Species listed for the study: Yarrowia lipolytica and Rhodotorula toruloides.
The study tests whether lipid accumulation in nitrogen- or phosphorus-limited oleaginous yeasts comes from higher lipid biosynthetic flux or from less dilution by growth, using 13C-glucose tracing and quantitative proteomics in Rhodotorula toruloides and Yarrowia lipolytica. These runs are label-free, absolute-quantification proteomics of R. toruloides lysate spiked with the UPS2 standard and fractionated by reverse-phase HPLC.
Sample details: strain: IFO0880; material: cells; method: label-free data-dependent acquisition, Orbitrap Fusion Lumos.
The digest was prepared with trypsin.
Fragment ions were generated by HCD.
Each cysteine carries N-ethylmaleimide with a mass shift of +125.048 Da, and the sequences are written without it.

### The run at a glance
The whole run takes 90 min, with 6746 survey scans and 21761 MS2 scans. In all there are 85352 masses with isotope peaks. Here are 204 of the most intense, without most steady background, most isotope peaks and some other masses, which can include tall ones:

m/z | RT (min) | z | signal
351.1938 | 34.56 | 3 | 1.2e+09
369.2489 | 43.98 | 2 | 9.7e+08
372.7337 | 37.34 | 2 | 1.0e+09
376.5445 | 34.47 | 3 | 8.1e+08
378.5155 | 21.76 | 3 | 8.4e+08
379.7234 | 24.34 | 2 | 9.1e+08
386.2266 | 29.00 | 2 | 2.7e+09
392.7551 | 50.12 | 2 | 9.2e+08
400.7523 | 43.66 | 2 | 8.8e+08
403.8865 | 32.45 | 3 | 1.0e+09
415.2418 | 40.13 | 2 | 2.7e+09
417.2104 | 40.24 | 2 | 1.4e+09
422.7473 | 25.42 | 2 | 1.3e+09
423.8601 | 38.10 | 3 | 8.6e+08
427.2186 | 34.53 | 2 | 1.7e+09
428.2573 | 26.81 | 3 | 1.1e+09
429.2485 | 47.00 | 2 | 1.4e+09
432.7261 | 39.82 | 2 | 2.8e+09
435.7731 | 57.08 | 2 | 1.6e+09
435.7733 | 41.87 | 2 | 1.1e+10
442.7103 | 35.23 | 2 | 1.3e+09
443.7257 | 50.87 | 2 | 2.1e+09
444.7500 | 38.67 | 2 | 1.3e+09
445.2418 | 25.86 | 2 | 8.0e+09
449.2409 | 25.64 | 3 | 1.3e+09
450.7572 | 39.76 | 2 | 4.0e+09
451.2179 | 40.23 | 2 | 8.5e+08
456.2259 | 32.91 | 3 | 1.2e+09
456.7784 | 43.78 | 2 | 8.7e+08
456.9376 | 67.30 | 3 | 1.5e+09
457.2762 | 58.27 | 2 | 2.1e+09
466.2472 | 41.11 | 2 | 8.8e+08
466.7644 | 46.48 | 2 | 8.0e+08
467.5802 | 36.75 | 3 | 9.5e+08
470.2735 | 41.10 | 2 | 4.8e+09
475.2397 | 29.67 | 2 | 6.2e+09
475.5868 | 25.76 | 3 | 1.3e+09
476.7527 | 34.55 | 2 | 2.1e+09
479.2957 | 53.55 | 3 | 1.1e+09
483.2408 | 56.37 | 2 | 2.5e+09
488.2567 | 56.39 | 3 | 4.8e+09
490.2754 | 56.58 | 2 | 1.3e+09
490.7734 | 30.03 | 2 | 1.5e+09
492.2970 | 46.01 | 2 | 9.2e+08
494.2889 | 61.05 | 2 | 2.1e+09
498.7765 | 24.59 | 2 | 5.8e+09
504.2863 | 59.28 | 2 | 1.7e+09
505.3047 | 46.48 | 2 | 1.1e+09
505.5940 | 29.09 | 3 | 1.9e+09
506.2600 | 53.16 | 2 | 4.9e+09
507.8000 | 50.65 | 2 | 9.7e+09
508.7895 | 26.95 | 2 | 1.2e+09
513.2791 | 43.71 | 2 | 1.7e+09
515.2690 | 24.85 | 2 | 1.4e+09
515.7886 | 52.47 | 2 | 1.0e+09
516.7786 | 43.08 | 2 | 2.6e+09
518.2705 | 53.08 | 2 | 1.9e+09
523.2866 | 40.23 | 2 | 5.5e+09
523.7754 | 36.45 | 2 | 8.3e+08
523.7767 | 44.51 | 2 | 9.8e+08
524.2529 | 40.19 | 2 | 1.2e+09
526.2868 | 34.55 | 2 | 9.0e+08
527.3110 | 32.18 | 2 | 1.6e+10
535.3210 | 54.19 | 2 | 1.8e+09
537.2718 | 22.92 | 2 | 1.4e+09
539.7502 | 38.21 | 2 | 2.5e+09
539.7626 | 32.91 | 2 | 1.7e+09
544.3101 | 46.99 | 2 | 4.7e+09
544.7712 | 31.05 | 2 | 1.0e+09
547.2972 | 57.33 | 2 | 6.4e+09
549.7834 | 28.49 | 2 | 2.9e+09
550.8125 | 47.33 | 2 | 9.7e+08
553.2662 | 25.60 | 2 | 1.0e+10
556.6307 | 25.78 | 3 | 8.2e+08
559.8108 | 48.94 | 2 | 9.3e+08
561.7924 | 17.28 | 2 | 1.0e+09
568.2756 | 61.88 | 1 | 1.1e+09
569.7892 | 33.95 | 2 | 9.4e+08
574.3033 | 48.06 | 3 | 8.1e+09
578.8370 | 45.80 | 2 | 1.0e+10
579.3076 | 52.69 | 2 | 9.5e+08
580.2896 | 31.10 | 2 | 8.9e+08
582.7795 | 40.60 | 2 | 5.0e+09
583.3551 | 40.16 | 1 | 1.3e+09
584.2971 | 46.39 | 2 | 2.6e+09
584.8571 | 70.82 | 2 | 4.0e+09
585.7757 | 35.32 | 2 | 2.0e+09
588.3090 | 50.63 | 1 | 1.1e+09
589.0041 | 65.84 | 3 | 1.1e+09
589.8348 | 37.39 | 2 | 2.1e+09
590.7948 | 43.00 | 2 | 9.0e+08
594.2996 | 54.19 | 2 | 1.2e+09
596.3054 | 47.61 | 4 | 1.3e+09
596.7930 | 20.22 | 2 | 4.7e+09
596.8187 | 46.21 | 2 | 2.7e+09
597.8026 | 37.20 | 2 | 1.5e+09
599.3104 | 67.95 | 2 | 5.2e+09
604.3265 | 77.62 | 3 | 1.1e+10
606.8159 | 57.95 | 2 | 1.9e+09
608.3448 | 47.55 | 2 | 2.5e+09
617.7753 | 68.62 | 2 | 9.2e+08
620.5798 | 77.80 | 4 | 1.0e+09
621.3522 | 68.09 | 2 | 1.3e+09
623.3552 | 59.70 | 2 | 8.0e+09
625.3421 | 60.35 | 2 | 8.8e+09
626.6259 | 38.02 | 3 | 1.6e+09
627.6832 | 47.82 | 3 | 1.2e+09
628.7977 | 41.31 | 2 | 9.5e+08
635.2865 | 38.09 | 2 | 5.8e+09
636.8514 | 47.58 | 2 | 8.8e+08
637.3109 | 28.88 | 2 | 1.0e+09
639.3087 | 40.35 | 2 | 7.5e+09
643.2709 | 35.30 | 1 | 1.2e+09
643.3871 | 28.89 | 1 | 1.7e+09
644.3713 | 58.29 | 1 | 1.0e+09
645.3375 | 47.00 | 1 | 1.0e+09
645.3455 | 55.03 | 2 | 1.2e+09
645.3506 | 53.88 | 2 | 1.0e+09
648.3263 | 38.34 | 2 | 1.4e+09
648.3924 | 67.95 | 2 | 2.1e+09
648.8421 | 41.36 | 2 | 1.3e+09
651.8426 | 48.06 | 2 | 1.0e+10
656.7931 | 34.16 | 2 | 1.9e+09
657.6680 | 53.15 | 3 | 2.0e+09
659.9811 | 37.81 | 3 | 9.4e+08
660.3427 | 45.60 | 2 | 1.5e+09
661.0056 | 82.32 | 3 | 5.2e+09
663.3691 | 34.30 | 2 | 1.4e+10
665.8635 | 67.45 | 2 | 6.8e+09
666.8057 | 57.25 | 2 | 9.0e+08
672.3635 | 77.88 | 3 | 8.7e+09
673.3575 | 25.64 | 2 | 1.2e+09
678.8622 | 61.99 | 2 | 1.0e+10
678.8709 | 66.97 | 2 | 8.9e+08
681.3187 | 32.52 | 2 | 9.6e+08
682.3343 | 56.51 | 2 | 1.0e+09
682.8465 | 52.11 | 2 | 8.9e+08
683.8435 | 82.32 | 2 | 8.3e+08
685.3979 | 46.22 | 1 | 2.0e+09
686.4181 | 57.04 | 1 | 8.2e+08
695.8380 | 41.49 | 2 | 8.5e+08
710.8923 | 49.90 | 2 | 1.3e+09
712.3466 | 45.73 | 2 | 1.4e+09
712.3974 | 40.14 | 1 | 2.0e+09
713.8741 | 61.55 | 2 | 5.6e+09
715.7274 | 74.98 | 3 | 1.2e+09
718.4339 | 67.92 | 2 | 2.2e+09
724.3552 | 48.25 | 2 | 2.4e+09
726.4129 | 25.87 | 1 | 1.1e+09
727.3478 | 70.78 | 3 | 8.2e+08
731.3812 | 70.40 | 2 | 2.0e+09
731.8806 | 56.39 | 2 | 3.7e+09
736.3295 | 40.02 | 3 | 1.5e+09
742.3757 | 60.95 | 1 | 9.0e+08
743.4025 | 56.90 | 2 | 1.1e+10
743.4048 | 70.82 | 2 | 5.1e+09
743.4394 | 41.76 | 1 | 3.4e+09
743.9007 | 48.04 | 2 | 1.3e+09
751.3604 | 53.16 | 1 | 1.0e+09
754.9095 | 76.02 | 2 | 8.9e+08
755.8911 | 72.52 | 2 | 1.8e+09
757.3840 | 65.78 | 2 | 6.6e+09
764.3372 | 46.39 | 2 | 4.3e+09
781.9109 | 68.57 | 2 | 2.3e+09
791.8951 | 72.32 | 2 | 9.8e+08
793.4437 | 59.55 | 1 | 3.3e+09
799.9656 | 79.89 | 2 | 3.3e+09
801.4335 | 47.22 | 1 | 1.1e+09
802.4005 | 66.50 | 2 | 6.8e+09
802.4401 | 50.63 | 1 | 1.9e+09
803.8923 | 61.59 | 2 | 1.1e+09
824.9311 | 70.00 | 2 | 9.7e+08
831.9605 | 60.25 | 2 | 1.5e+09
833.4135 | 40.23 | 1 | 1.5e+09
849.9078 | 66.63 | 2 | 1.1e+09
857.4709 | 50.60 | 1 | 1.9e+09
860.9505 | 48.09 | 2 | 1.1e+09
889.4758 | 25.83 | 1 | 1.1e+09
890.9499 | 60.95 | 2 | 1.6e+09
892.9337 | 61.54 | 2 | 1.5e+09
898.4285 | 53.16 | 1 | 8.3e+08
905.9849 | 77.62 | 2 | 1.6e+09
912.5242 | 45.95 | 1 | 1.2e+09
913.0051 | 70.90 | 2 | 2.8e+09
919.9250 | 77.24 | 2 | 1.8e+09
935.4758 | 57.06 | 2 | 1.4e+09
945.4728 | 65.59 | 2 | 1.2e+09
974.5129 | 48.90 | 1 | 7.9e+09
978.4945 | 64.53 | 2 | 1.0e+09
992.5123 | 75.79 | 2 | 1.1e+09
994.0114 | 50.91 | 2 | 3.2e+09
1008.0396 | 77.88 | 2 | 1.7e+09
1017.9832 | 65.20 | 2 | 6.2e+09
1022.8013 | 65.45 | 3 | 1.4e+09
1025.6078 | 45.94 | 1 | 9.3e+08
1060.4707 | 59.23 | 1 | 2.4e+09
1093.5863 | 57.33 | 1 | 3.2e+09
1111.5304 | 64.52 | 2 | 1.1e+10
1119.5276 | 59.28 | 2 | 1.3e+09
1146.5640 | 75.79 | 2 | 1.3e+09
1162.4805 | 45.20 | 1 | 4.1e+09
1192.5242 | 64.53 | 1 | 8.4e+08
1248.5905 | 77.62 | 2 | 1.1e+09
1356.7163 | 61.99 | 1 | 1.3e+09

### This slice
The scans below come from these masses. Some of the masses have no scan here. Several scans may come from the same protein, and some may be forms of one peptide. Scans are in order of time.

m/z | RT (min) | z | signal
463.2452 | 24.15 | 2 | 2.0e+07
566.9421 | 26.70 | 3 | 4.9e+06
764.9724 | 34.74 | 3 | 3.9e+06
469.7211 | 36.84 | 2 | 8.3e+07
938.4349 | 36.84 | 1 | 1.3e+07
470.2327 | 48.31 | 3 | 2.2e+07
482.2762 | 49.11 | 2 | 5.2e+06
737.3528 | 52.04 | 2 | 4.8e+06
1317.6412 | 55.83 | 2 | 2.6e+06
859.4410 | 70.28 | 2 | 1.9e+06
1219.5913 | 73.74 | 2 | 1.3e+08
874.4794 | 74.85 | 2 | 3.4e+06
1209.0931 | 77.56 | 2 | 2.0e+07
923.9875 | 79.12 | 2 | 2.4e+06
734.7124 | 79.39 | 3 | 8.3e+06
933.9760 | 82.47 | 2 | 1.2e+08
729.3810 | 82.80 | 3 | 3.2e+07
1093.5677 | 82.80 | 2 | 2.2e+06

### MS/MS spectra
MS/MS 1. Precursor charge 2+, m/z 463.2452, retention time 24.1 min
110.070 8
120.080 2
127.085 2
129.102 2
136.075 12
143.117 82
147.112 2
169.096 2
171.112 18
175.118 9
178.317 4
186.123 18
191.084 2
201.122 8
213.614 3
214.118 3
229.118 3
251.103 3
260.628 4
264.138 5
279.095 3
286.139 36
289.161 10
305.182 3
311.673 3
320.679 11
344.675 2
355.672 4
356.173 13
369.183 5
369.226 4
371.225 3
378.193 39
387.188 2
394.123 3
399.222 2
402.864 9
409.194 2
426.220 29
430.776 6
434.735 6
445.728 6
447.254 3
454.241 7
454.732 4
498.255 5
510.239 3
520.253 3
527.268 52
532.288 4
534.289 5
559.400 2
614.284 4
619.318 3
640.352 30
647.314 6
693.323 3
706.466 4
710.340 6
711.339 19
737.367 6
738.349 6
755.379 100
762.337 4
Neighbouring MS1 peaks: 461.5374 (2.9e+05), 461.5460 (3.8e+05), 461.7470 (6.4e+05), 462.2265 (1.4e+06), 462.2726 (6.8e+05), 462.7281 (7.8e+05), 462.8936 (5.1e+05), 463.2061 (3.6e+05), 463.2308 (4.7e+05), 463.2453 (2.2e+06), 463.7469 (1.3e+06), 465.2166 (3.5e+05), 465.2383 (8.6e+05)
Fragment ions:
* 175.118 = y1+
* 289.161 = y2+
* 426.220 = y3+
* 527.268 = y4+
* 264.138 = y4++
* 640.352 = y5+
* 320.679 = y5++
* 755.379 = y6+
* 378.193 = y6++
* 434.735 = y7++
* 171.112 = b2+
* 286.139 = b3+
* 399.222 = b4+
* 409.194 = y3-NH3+
* 510.239 = y4-NH3+
* 311.673 = y5-H2O++
* 737.367 = y6-H2O+
* 738.349 = y6-NH3+
* 369.183 = y6-H2O++
* 619.318 = b6-H2O+
* 143.117 = a2+
* 371.225 = a4+
* 454.241 = parent-H2O++
* 454.732 = parent-NH3++
* 201.122 = int(ID-CO)
* 229.118 = int(ID)
* 110.070 = immonium H
Candidates:
#1 GIDLTHNR | 0.99
Protein: Structural maintenance of chromosomes protein 4 (FGENESH: predicted gene_9.458, A0A0K3CPZ1)

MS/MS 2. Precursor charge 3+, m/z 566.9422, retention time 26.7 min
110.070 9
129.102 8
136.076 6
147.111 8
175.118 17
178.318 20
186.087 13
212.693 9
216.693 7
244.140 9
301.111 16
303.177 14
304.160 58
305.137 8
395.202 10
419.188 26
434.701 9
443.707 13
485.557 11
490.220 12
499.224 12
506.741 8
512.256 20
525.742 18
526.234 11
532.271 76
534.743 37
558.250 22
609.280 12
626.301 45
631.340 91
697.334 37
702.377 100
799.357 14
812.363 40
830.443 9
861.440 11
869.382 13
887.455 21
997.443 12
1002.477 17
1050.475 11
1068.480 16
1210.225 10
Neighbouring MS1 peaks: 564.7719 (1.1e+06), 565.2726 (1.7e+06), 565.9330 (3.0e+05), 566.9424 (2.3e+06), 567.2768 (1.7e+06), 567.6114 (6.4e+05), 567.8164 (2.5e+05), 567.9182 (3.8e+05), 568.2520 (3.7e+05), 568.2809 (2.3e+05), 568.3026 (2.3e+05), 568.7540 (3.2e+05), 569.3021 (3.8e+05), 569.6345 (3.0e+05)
Fragment ions:
* 175.118 = y1+
* 304.160 = y2+
* 419.188 = y3+
* 532.271 = y4+
* 631.340 = y5+
* 702.377 = y6+
* 887.455 = y8+
* 1002.477 = y9+
* 244.140 = b2+
* 512.256 = b5+
* 626.301 = b7+
* 697.334 = b8+
* 812.363 = b9+
* 869.382 = b10+
* 997.443 = b11+
* 499.224 = b11++
* 1068.480 = b12+
* 534.743 = b12++
* 305.137 = b7-NH3++
* 490.220 = b11-H2O++
* 1050.475 = b12-H2O+
* 525.742 = b12-H2O++
* 526.234 = b12-NH3++
* 186.087 = int(GQ)
* 301.111 = int(DGQ)
Candidates:
#1 RSPGNGGADGQAVLDER | 0.99
Protein: polynucleotide adenylyltransferase (FGENESH: predicted gene_13.153, A0A0K3CP47)

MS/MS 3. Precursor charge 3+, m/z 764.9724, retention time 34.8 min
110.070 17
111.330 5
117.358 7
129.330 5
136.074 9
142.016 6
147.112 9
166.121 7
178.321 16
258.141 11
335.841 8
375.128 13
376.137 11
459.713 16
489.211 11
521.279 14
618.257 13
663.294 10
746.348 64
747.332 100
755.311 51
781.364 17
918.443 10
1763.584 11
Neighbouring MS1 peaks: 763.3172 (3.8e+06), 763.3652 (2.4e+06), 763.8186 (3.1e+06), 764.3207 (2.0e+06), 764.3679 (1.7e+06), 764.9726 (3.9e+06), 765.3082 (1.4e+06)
Fragment ions: no assignments
Candidates: unassigned

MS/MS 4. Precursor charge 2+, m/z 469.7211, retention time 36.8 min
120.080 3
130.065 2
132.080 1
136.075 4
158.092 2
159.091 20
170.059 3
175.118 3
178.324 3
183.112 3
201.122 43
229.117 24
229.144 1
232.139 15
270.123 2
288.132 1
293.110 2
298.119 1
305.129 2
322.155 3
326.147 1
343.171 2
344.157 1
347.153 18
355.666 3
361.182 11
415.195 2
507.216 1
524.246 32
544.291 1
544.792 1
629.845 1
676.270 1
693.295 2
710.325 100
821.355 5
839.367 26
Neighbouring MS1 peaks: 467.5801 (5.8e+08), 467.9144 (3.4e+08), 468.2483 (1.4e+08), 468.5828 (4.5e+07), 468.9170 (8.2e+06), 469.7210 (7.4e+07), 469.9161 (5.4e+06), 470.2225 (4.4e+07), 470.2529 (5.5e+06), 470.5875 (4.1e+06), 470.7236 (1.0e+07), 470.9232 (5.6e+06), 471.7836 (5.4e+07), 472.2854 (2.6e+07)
Fragment ions:
* 175.118 = y1+
* 232.139 = y2+
* 361.182 = y3+
* 524.246 = y4+
* 710.325 = y5+
* 355.666 = y5++
* 839.367 = y6+
* 229.117 = b2+
* 415.195 = b3+
* 158.092 = y1-NH3+
* 343.171 = y3-H2O+
* 344.157 = y3-NH3+
* 507.216 = y4-NH3+
* 693.295 = y5-NH3+
* 347.153 = y5-NH3++
* 821.355 = y6-H2O+
* 201.122 = a2+
* 293.110 = int(YE)
* 136.075 = immonium Y
* 159.091 = immonium W
Candidates:
#1 VEWYEGR | 0.99
Protein: Adenosylmethionine-8-amino-7-oxononanoate aminotransferase (Rt10032_c20g6275, A0A511KPF7)

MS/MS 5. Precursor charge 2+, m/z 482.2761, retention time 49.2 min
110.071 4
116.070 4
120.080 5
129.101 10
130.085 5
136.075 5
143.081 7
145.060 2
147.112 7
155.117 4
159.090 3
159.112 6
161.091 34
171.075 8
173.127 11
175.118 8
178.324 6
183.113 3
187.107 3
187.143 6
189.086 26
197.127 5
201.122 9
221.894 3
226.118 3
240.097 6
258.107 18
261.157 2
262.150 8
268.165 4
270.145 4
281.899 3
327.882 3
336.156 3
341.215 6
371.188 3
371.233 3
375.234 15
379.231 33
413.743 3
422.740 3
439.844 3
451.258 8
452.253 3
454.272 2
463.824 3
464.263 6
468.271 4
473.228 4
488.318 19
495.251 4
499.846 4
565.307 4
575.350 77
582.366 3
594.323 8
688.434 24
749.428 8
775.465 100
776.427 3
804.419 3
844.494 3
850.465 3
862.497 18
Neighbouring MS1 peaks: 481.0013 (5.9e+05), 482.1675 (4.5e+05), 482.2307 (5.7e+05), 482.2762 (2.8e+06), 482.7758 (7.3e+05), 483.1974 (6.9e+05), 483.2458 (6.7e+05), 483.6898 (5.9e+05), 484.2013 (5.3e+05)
Fragment ions:
* 175.118 = y1+
* 262.150 = y2+
* 375.234 = y3+
* 488.318 = y4+
* 575.350 = y5+
* 688.434 = y6+
* 775.465 = y7+
* 862.497 = y8+
* 189.086 = b2+
* 379.231 = y7-H2O++
* 844.494 = y8-H2O+
* 171.075 = b2-H2O+
* 258.107 = b3-H2O+
* 371.188 = b4-H2O+
* 161.091 = a2+
* 173.127 = int(SL-CO)
* 183.113 = int(SL-H2O)
* 201.122 = int(SL)
Candidates:
#1 TSSLSLLSR | 0.99
Protein: BY PROTMAP: gi|472583631|gb|EMS21264.1| histone-binding protein [Rhodosporidium toruloides NP11] gi|647396993|emb|CDR39760.1| RHTO0S04e08856g1_1 [Rhodosporidium toruloides] (FGENESH: predicted gene_1.356, A0A0K3C7N8)

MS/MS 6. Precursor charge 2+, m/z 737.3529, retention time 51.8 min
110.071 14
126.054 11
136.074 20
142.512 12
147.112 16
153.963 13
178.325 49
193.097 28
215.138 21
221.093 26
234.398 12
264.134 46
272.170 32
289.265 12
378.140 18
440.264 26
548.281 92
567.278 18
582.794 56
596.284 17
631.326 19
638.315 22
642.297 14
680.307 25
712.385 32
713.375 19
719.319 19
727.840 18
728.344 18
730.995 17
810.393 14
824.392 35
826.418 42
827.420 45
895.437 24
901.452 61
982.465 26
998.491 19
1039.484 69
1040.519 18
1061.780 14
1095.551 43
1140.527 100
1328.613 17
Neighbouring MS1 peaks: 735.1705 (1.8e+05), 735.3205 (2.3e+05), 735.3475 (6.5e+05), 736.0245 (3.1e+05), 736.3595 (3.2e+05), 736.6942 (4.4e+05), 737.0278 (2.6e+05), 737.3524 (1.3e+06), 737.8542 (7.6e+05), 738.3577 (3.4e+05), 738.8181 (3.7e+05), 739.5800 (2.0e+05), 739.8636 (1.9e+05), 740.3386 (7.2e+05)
Fragment ions:
* 147.112 = y1+
* 567.278 = y4+
* 638.315 = y5+
* 824.392 = y6+
* 895.437 = y7+
* 982.465 = y8+
* 1039.484 = y9+
* 1140.527 = y10+
* 221.093 = b2+
* 193.097 = a2+
* 728.344 = parent-H2O++
* 136.074 = immonium Y
Candidates:
#1 GYITGSAWAEYQK | 0.99
Protein: Phosphoribosylaminoimidazole-succinocarboxamide synthase (FGENESH: predicted gene_1.763, A0A0K3C8G2)

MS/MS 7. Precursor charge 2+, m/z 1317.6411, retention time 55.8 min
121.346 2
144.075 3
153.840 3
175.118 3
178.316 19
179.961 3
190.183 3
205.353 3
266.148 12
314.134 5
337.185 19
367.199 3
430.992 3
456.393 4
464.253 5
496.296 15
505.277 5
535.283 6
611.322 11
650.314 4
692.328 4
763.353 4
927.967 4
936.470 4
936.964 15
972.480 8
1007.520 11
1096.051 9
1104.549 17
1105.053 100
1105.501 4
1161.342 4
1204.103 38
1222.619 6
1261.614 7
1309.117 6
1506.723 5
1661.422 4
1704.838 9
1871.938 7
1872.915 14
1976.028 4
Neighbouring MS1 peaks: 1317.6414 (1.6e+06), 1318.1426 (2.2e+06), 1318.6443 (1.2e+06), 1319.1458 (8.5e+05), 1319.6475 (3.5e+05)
Fragment ions:
* 175.118 = y1+
* 496.296 = y4+
* 611.322 = y5+
* 1007.520 = y9+
* 1222.619 = y11+
* 1871.938 = y18+
* 936.470 = y18++
* 1104.549 = y22++
* 692.328 = b7+
* 763.353 = b8+
* 1096.051 = y22-NH3++
* 1309.117 = parent-NH3++
* 266.148 = int(PPA)
* 314.134 = int(DPT)
* 337.185 = int(PPAA)
* 505.277 = int(PPAAPA)
* 535.283 = int(PTPPAA)
Candidates:
#1 (ac)-ADPTPPAAPAPTPADSQPALDDHLAR | 0.90
Protein: BY PROTMAP: gi|472583631|gb|EMS21264.1| histone-binding protein [Rhodosporidium toruloides NP11] gi|647396993|emb|CDR39760.1| RHTO0S04e08856g1_1 [Rhodosporidium toruloides] (FGENESH: predicted gene_1.356, A0A0K3C7N8)

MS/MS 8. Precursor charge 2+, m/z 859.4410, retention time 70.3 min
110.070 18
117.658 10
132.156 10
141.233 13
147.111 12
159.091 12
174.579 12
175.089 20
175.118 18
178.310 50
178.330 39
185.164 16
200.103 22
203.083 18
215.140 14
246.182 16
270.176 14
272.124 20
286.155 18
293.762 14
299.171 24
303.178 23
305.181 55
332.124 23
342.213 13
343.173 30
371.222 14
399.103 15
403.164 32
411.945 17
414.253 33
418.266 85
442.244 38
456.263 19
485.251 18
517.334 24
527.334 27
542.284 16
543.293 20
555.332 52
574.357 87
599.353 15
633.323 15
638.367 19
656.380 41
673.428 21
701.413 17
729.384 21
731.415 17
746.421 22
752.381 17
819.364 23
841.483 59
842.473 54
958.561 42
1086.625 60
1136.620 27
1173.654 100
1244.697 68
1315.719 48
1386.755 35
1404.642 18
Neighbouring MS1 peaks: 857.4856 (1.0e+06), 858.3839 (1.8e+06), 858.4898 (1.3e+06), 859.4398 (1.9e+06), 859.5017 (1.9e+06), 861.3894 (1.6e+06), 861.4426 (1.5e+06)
Fragment ions:
* 147.111 = y1+
* 246.182 = y2+
* 517.334 = y5+
* 958.561 = y9+
* 1086.625 = y11+
* 1173.654 = y12+
* 1244.697 = y13+
* 1315.719 = y14+
* 1386.755 = y15+
* 203.083 = b2+
* 332.124 = b3+
* 403.164 = b4+
* 841.483 = y8-H2O+
* 842.473 = y8-NH3+
* 175.089 = a2+
* 272.124 = int(AEA)
Candidates:
#1 MAEAAASGAVNDLTGLVK | 0.99
Protein: BY PROTMAP: gi|472583631|gb|EMS21264.1| histone-binding protein [Rhodosporidium toruloides NP11] gi|647396993|emb|CDR39760.1| RHTO0S04e08856g1_1 [Rhodosporidium toruloides] (FGENESH: predicted gene_1.356, A0A0K3C7N8)

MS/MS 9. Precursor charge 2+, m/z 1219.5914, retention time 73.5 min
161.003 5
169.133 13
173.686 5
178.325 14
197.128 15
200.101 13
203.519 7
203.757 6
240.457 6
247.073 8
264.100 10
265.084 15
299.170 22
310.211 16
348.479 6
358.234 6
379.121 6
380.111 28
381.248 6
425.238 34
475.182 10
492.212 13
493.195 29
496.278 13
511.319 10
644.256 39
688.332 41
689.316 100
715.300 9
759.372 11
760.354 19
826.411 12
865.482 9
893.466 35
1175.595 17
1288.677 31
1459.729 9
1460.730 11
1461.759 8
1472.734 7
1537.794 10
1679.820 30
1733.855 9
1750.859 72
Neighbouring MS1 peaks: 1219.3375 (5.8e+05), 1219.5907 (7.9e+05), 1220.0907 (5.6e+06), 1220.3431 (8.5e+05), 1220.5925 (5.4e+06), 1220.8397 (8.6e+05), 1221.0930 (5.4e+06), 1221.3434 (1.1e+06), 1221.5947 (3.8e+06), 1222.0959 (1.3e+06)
Fragment ions: no assignments
Candidates: unidentified

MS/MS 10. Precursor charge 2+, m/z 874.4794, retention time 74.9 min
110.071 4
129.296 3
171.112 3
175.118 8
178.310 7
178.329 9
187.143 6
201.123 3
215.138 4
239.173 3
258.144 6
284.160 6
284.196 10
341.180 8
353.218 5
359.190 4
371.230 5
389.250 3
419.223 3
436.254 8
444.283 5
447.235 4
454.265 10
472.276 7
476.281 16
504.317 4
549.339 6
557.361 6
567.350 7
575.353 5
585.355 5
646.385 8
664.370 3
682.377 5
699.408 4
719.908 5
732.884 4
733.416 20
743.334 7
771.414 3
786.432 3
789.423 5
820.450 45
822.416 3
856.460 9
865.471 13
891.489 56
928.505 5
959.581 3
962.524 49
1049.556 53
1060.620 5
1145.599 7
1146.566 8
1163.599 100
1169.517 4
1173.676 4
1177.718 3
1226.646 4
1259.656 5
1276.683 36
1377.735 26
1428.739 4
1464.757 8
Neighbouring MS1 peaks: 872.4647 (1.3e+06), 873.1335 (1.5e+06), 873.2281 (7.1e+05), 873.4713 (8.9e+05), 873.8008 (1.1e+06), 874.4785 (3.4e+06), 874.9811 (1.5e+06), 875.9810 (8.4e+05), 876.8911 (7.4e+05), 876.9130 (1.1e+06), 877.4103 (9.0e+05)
Fragment ions:
* 175.118 = y1+
* 389.250 = y3+
* 476.281 = y4+
* 575.353 = y5+
* 646.385 = y6+
* 733.416 = y7+
* 820.450 = y8+
* 891.489 = y9+
* 962.524 = y10+
* 1049.556 = y11+
* 1163.599 = y12+
* 1276.683 = y13+
* 1377.735 = y14+
* 1464.757 = y15+
* 732.884 = y15++
* 789.423 = y16++
* 171.112 = b2+
* 284.196 = b3+
* 371.230 = b4+
* 472.276 = b5+
* 585.355 = b6+
* 699.408 = b7+
* 786.432 = b8+
* 928.505 = b10+
* 1145.599 = y12-H2O+
* 1146.566 = y12-NH3+
* 1259.656 = y13-NH3+
* 353.218 = b4-H2O+
* 454.265 = b5-H2O+
* 567.350 = b6-H2O+
* 682.377 = b7-NH3+
* 444.283 = a5+
* 557.361 = a6+
* 865.471 = parent-H2O++
* 187.143 = int(TL-CO)
* 201.123 = int(LS)
* 215.138 = int(TL)
* 258.144 = int(GLS)
* 359.190 = int(GLST)
Candidates:
#1 LGLSTLNSAASSAVSTLR | 0.99
Protein: Afadin-and alpha-actinin-Binding-domain containing protein (AAT19DRAFT_12212, A0A2T0AFN2)

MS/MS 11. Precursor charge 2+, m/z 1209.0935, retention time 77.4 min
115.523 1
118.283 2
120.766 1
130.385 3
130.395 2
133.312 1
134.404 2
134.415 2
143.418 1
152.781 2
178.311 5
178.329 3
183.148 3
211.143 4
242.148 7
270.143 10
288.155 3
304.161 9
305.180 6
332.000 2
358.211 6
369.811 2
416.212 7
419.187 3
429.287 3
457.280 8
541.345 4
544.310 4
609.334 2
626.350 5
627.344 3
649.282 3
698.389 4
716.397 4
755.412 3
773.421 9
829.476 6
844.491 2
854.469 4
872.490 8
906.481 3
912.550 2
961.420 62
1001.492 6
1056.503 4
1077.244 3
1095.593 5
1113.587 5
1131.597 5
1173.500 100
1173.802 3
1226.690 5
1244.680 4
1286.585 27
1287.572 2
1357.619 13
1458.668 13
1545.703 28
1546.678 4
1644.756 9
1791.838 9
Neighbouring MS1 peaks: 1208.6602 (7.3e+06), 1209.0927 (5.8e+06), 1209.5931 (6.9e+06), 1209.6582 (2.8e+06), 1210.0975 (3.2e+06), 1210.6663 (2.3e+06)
Fragment ions:
* 304.161 = y2+
* 419.187 = y3+
* 649.282 = y5+
* 961.420 = y8+
* 1173.500 = y10+
* 1286.585 = y11+
* 1357.619 = y12+
* 1458.668 = y13+
* 1545.703 = y14+
* 1644.756 = y15+
* 1791.838 = y16+
* 1001.492 = y18++
* 288.155 = b3+
* 416.212 = b4+
* 626.350 = b6+
* 773.421 = b7+
* 872.490 = b8+
* 1131.597 = b11+
* 1244.680 = b12+
* 1056.503 = y19-H2O++
* 270.143 = b3-H2O+
* 755.412 = b7-H2O+
* 854.469 = b8-H2O+
* 1113.587 = b11-H2O+
* 1226.690 = b12-H2O+
* 844.491 = a8+
* 183.148 = int(PI-CO)
* 211.143 = int(PI)
* 242.148 = int(LQ)
* 358.211 = int(PIF)
* 457.280 = int(PIFV)
* 544.310 = int(PIFVS)
Candidates:
#1 SSLQPIFVSTALPDPSQTEDER | 0.99
Protein: BY PROTMAP: gi|472583989|gb|EMS21605.1| 5'-Nucleotidase/apyrase family protein [Rhodosporidium toruloides NP11] gi|647400370|emb|CDR45765.1| RHTO0S11e04478g1_1 [Rhodosporidium toruloides] (FGENESH: predicted gene_3.172, A0A0K3CBF2)

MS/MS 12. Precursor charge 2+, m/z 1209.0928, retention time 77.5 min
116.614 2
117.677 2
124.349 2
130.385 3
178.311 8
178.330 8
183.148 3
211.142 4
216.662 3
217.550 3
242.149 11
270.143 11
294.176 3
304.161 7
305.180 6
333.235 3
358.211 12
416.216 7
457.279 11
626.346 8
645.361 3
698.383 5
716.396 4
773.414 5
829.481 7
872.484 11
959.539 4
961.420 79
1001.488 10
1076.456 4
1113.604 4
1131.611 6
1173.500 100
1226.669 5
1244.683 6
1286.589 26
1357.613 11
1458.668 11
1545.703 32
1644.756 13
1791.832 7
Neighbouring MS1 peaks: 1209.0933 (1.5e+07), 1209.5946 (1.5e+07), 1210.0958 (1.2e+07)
Same precursor as scan 11 and at about the same time. Recurring here: scan 11's y10+, y11+, y12+, y13+, y14+, y15+, y16+ and y18++.
Fragment ions:
* 304.161 = y2+
* 961.420 = y8+
* 1076.456 = y9+
* 1173.500 = y10+
* 1286.589 = y11+
* 1357.613 = y12+
* 1458.668 = y13+
* 1545.703 = y14+
* 1644.756 = y15+
* 1791.832 = y16+
* 1001.488 = y18++
* 416.216 = b4+
* 626.346 = b6+
* 773.414 = b7+
* 872.484 = b8+
* 1131.611 = b11+
* 1244.683 = b12+
* 270.143 = b3-H2O+
* 1113.604 = b11-H2O+
* 1226.669 = b12-H2O+
* 183.148 = int(PI-CO)
* 211.142 = int(PI)
* 242.149 = int(LQ)
* 358.211 = int(PIF)
* 457.279 = int(PIFV)
* 645.361 = int(PIFVST)
Candidates:
#1 SSLQPIFVSTALPDPSQTEDER | 0.99
Protein: BY PROTMAP: gi|472583989|gb|EMS21605.1| 5'-Nucleotidase/apyrase family protein [Rhodosporidium toruloides NP11] gi|647400370|emb|CDR45765.1| RHTO0S11e04478g1_1 [Rhodosporidium toruloides] (FGENESH: predicted gene_3.172, A0A0K3CBF2)

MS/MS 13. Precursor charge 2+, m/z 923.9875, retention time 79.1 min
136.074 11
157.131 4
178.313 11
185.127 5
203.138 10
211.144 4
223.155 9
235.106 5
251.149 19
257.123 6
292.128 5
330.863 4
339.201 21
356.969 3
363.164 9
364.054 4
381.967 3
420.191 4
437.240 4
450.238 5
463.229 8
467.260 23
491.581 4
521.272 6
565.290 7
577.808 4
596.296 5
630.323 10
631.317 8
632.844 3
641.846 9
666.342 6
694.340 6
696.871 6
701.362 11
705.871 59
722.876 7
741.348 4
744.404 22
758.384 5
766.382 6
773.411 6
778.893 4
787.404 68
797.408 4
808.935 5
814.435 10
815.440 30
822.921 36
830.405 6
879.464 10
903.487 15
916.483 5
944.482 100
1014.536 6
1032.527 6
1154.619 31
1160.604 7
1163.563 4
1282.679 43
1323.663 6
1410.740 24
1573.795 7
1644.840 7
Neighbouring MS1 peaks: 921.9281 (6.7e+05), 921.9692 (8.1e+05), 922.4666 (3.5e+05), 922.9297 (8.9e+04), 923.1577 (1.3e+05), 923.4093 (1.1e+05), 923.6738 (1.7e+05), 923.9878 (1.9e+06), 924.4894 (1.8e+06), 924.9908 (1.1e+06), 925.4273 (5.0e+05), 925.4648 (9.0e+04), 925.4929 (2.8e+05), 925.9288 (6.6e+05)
Fragment ions:
* 203.138 = y2+
* 437.240 = y4+
* 565.290 = y5+
* 903.487 = y8+
* 1032.527 = y9+
* 251.149 = b2+
* 463.229 = b4+
* 631.317 = b6+
* 744.404 = b7+
* 815.440 = b8+
* 944.482 = b9+
* 521.272 = b10++
* 1154.619 = b11+
* 577.808 = b11++
* 1282.679 = b12+
* 641.846 = b12++
* 1410.740 = b13+
* 705.871 = b13++
* 1573.795 = b14+
* 787.404 = b14++
* 1644.840 = b15+
* 822.921 = b15++
* 879.464 = b16++
* 185.127 = y2-H2O+
* 1014.536 = y9-H2O+
* 632.844 = b12-H2O++
* 696.871 = b13-H2O++
* 778.893 = b14-NH3++
* 223.155 = a2+
* 916.483 = a9+
* 211.144 = int(LP)
* 235.106 = int(YA)
* 257.123 = int(QQ)
* 292.128 = int(QY)
* 339.201 = int(PLQ)
* 363.164 = int(QYA)
* 467.260 = int(PLQQ)
* 630.323 = int(PLQQY)
* 701.362 = int(PLQQYA)
* 136.074 = immonium Y
Candidates:
#1 HLPDPALAEPLQQYALA | 0.99
Protein: Phosphoribosylaminoimidazole-succinocarboxamide synthase (FGENESH: predicted gene_1.763, A0A0K3C8G2)

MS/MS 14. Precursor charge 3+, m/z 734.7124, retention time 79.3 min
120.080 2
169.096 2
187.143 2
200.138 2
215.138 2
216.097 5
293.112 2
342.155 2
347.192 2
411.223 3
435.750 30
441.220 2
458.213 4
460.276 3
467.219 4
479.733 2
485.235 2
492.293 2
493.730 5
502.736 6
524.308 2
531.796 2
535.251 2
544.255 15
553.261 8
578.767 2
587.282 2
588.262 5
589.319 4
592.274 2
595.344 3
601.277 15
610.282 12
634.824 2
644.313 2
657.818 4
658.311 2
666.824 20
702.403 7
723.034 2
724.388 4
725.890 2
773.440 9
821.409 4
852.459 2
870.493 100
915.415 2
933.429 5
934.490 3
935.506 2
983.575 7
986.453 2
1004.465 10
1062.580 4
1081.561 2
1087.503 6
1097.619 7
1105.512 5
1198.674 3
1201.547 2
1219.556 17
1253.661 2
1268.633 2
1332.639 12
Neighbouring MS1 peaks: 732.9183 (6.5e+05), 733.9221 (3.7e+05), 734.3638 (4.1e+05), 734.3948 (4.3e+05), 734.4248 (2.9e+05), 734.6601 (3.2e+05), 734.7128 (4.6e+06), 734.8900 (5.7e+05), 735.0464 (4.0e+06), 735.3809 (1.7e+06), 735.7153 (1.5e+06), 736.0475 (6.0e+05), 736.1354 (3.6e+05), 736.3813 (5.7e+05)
Fragment ions:
* 347.192 = y3+
* 460.276 = y4+
* 589.319 = y5+
* 702.403 = y6+
* 773.440 = y7+
* 870.493 = y8+
* 435.750 = y8++
* 983.575 = y9+
* 492.293 = y9++
* 1097.619 = y10+
* 1198.674 = y11+
* 342.155 = b3+
* 441.220 = b4+
* 588.262 = b5+
* 933.429 = b8+
* 467.219 = b8++
* 1004.465 = b9+
* 502.736 = b9++
* 1105.512 = b10+
* 553.261 = b10++
* 1219.556 = b11+
* 610.282 = b11++
* 1332.639 = b12+
* 666.824 = b12++
* 725.890 = y14-NH3++
* 915.415 = b8-H2O+
* 458.213 = b8-H2O++
* 986.453 = b9-H2O+
* 493.730 = b9-H2O++
* 1087.503 = b10-H2O+
* 544.255 = b10-H2O++
* 1201.547 = b11-H2O+
* 601.277 = b11-H2O++
* 1268.633 = b12-CH4SO+
* 657.818 = b12-H2O++
* 658.311 = b12-NH3++
* 169.096 = int(PA)
* 216.097 = int(TN)
* 411.223 = int(PALE)
* 485.235 = int(PTATN)
* 524.308 = int(PALEL)
* 595.344 = int(PALELA)
* 120.080 = immonium F
Candidates:
#1 FGHVM(ox)FPTATNLPALELAEK | 0.99
Protein: Adenosylmethionine-8-amino-7-oxononanoate aminotransferase (Rt10032_c20g6275, A0A511KPF7)

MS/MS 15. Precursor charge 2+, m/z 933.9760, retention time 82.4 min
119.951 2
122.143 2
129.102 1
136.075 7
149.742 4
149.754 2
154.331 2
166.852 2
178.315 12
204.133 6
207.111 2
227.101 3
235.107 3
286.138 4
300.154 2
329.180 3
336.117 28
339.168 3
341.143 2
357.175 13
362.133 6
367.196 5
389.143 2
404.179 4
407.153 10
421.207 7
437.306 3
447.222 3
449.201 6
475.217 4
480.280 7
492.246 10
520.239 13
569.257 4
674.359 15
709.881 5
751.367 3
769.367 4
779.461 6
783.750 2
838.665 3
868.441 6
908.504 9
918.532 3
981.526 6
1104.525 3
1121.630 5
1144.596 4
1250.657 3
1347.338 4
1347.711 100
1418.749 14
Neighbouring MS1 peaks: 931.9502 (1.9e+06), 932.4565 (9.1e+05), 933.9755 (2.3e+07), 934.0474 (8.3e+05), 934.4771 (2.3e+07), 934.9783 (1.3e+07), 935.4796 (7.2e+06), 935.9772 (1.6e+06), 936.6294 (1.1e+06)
Fragment ions:
* 204.133 = y2+
* 367.196 = y3+
* 480.280 = y4+
* 779.461 = y7+
* 908.504 = y8+
* 1250.657 = y11+
* 1347.711 = y12+
* 674.359 = y12++
* 1418.749 = y13+
* 709.881 = y13++
* 336.117 = b3+
* 449.201 = b4+
* 520.239 = b5+
* 129.102 = y1-H2O+
* 421.207 = a4+
* 492.246 = a5+
* 227.101 = int(PE)
* 286.138 = int(GDL)
* 300.154 = int(DLA)
* 341.143 = int(PEN)
* 357.175 = int(GDLA)
* 569.257 = int(PENVE)
* 136.075 = immonium Y
Candidates:
#1 YGDLAPENVESLVLYGK | 0.99
Protein: BY PROTMAP: gi|472583631|gb|EMS21264.1| histone-binding protein [Rhodosporidium toruloides NP11] gi|647396993|emb|CDR39760.1| RHTO0S04e08856g1_1 [Rhodosporidium toruloides] (FGENESH: predicted gene_1.356, A0A0K3C7N8)

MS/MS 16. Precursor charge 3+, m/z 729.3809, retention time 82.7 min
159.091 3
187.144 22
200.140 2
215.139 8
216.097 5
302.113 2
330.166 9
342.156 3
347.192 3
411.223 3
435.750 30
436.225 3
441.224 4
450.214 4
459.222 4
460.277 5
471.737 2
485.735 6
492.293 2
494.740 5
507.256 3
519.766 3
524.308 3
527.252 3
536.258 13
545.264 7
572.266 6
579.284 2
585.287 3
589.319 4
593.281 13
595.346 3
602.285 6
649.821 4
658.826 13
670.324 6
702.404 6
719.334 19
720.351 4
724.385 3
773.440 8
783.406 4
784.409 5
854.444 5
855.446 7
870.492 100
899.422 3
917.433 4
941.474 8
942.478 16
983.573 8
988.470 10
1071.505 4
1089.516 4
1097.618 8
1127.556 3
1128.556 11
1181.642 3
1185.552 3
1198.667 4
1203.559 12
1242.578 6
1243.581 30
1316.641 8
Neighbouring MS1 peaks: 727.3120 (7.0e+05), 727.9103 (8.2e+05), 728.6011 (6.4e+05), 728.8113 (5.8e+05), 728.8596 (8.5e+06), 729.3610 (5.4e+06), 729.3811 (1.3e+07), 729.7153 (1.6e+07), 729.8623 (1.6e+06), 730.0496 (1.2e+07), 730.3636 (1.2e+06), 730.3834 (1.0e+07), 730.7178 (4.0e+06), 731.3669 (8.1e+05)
Against scan 14, the neutral mass is about 15.99 Da lighter. Recurring here: scan 14's y6+, y7+, y8+, y8++, y9+, y9++, y10+ and y11+. Moved by the same mass, divided by the ion's charge: that scan's b5+ to 572.266, b8+ to 917.433, b8++ to 459.222, b9+ to 988.470, b9++ to 494.740.
Fragment ions:
* 347.192 = y3+
* 460.277 = y4+
* 589.319 = y5+
* 702.404 = y6+
* 773.440 = y7+
* 870.492 = y8+
* 435.750 = y8++
* 983.573 = y9+
* 492.293 = y9++
* 1097.618 = y10+
* 1198.667 = y11+
* 342.156 = b3+
* 441.224 = b4+
* 572.266 = b5+
* 719.334 = b6+
* 917.433 = b8+
* 459.222 = b8++
* 988.470 = b9+
* 494.740 = b9++
* 1089.516 = b10+
* 545.264 = b10++
* 1203.559 = b11+
* 602.285 = b11++
* 1316.641 = b12+
* 658.826 = b12++
* 330.166 = y3-NH3+
* 1181.642 = y11-NH3+
* 899.422 = b8-H2O+
* 450.214 = b8-H2O++
* 485.735 = b9-H2O++
* 1071.505 = b10-H2O+
* 536.258 = b10-H2O++
* 1185.552 = b11-H2O+
* 593.281 = b11-H2O++
* 649.821 = b12-H2O++
* 216.097 = int(TN)
* 411.223 = int(PALE)
* 524.308 = int(PALEL)
* 595.346 = int(PALELA)
Candidates:
#1 FGHVMFPTATNLPALELAEK | 0.99
Protein: Adenosylmethionine-8-amino-7-oxononanoate aminotransferase (Rt10032_c20g6275, A0A511KPF7)

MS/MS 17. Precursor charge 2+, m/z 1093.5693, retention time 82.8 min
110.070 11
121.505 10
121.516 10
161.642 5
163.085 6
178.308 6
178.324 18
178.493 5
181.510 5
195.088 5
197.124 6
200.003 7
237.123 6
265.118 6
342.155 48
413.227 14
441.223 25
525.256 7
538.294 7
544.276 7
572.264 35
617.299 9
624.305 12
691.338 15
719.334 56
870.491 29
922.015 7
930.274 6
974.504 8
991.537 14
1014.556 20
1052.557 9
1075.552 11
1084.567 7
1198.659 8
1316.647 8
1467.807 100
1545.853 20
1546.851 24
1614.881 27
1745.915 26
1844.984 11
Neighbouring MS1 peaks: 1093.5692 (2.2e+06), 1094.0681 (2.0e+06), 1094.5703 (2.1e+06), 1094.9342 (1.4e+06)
Same neutral mass as scan 16, in a different charge state and at about the same time. The peaks in common include scan 16's b3+, b4+, b5+, b6+, b12+, y8+ and y11+.
Fragment ions:
* 870.491 = y8+
* 1198.659 = y11+
* 1467.807 = y14+
* 1614.881 = y15+
* 1745.915 = y16+
* 1844.984 = y17+
* 991.537 = y18++
* 342.155 = b3+
* 441.223 = b4+
* 572.264 = b5+
* 719.334 = b6+
* 1316.647 = b12+
* 413.227 = a4+
* 691.338 = a6+
* 1084.567 = parent-H2O++
* 195.088 = int(GH)
* 110.070 = immonium H
Candidates:
#1 FGHVMFPTATNLPALELAEK | 0.90
Protein: Adenosylmethionine-8-amino-7-oxononanoate aminotransferase (Rt10032_c20g6275, A0A511KPF7)

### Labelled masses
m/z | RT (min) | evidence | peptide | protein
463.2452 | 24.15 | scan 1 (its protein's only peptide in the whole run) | GIDLTHNR | Structural maintenance of chromosomes protein 4 (A0A0K3CPZ1) (rests on one peptide)
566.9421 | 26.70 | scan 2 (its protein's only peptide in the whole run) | RSPGNGGADGQAVLDER | polynucleotide adenylyltransferase (A0A0K3CP47) (rests on one peptide)
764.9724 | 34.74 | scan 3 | unknown | -
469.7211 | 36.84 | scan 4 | VEWYEGR | Adenosylmethionine-8-amino-7-oxononanoate aminotransferase (A0A511KPF7)
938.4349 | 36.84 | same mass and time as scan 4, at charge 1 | VEWYEGR | Adenosylmethionine-8-amino-7-oxononanoate aminotransferase (A0A511KPF7)
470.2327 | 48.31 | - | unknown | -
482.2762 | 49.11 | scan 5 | TSSLSLLSR | BY PROTMAP: gi|472583631|gb|EMS21264.1| histone-binding protein [Rhodosporidium toruloides NP11] gi|647396993|emb|CDR39760.1| RHTO0S04e08856g1_1 [Rhodosporidium toruloides] (A0A0K3C7N8)
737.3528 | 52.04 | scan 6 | GYITGSAWAEYQK | Phosphoribosylaminoimidazole-succinocarboxamide synthase (A0A0K3C8G2)
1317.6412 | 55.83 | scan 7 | (ac)-ADPTPPAAPAPTPADSQPALDDHLAR | BY PROTMAP: gi|472583631|gb|EMS21264.1| histone-binding protein [Rhodosporidium toruloides NP11] gi|647396993|emb|CDR39760.1| RHTO0S04e08856g1_1 [Rhodosporidium toruloides] (A0A0K3C7N8)
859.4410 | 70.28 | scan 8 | MAEAAASGAVNDLTGLVK | BY PROTMAP: gi|472583631|gb|EMS21264.1| histone-binding protein [Rhodosporidium toruloides NP11] gi|647396993|emb|CDR39760.1| RHTO0S04e08856g1_1 [Rhodosporidium toruloides] (A0A0K3C7N8)
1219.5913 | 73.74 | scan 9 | unknown | -
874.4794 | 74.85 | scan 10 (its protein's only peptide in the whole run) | LGLSTLNSAASSAVSTLR | Afadin-and alpha-actinin-Binding-domain containing protein (A0A2T0AFN2) (rests on one peptide)
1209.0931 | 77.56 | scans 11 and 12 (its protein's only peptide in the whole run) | SSLQPIFVSTALPDPSQTEDER | BY PROTMAP: gi|472583989|gb|EMS21605.1| 5'-Nucleotidase/apyrase family protein [Rhodosporidium toruloides NP11] gi|647400370|emb|CDR45765.1| RHTO0S11e04478g1_1 [Rhodosporidium toruloides] (A0A0K3CBF2) (rests on one peptide)
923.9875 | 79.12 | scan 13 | HLPDPALAEPLQQYALA | Phosphoribosylaminoimidazole-succinocarboxamide synthase (A0A0K3C8G2)
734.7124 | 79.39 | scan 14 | FGHVM(ox)FPTATNLPALELAEK | Adenosylmethionine-8-amino-7-oxononanoate aminotransferase (A0A511KPF7)
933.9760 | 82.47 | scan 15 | YGDLAPENVESLVLYGK | BY PROTMAP: gi|472583631|gb|EMS21264.1| histone-binding protein [Rhodosporidium toruloides NP11] gi|647396993|emb|CDR39760.1| RHTO0S04e08856g1_1 [Rhodosporidium toruloides] (A0A0K3C7N8)
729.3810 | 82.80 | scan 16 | FGHVMFPTATNLPALELAEK | Adenosylmethionine-8-amino-7-oxononanoate aminotransferase (A0A511KPF7)
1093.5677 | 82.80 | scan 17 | FGHVMFPTATNLPALELAEK | Adenosylmethionine-8-amino-7-oxononanoate aminotransferase (A0A511KPF7)

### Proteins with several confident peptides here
- Scans 4, 14, 16 and 17: 2 peptides of Adenosylmethionine-8-amino-7-oxononanoate aminotransferase (Rt10032_c20g6275, A0A511KPF7). These scans cover residues 382-401 and 478-484 of its 975 residues.
- Scans 5, 7, 8 and 15: 4 peptides of BY PROTMAP: gi|472583631|gb|EMS21264.1| histone-binding protein [Rhodosporidium toruloides NP11] gi|647396993|emb|CDR39760.1| RHTO0S04e08856g1_1 [Rhodosporidium toruloides] (FGENESH: predicted gene_1.356, A0A0K3C7N8). These scans cover residues 2-27, 55-71, 232-240 and 348-365 of its 429 residues.
- Scans 6 and 13: 2 peptides of Phosphoribosylaminoimidazole-succinocarboxamide synthase (FGENESH: predicted gene_1.763, A0A0K3C8G2). These scans cover residues 123-135 and 182-198 of its 320 residues.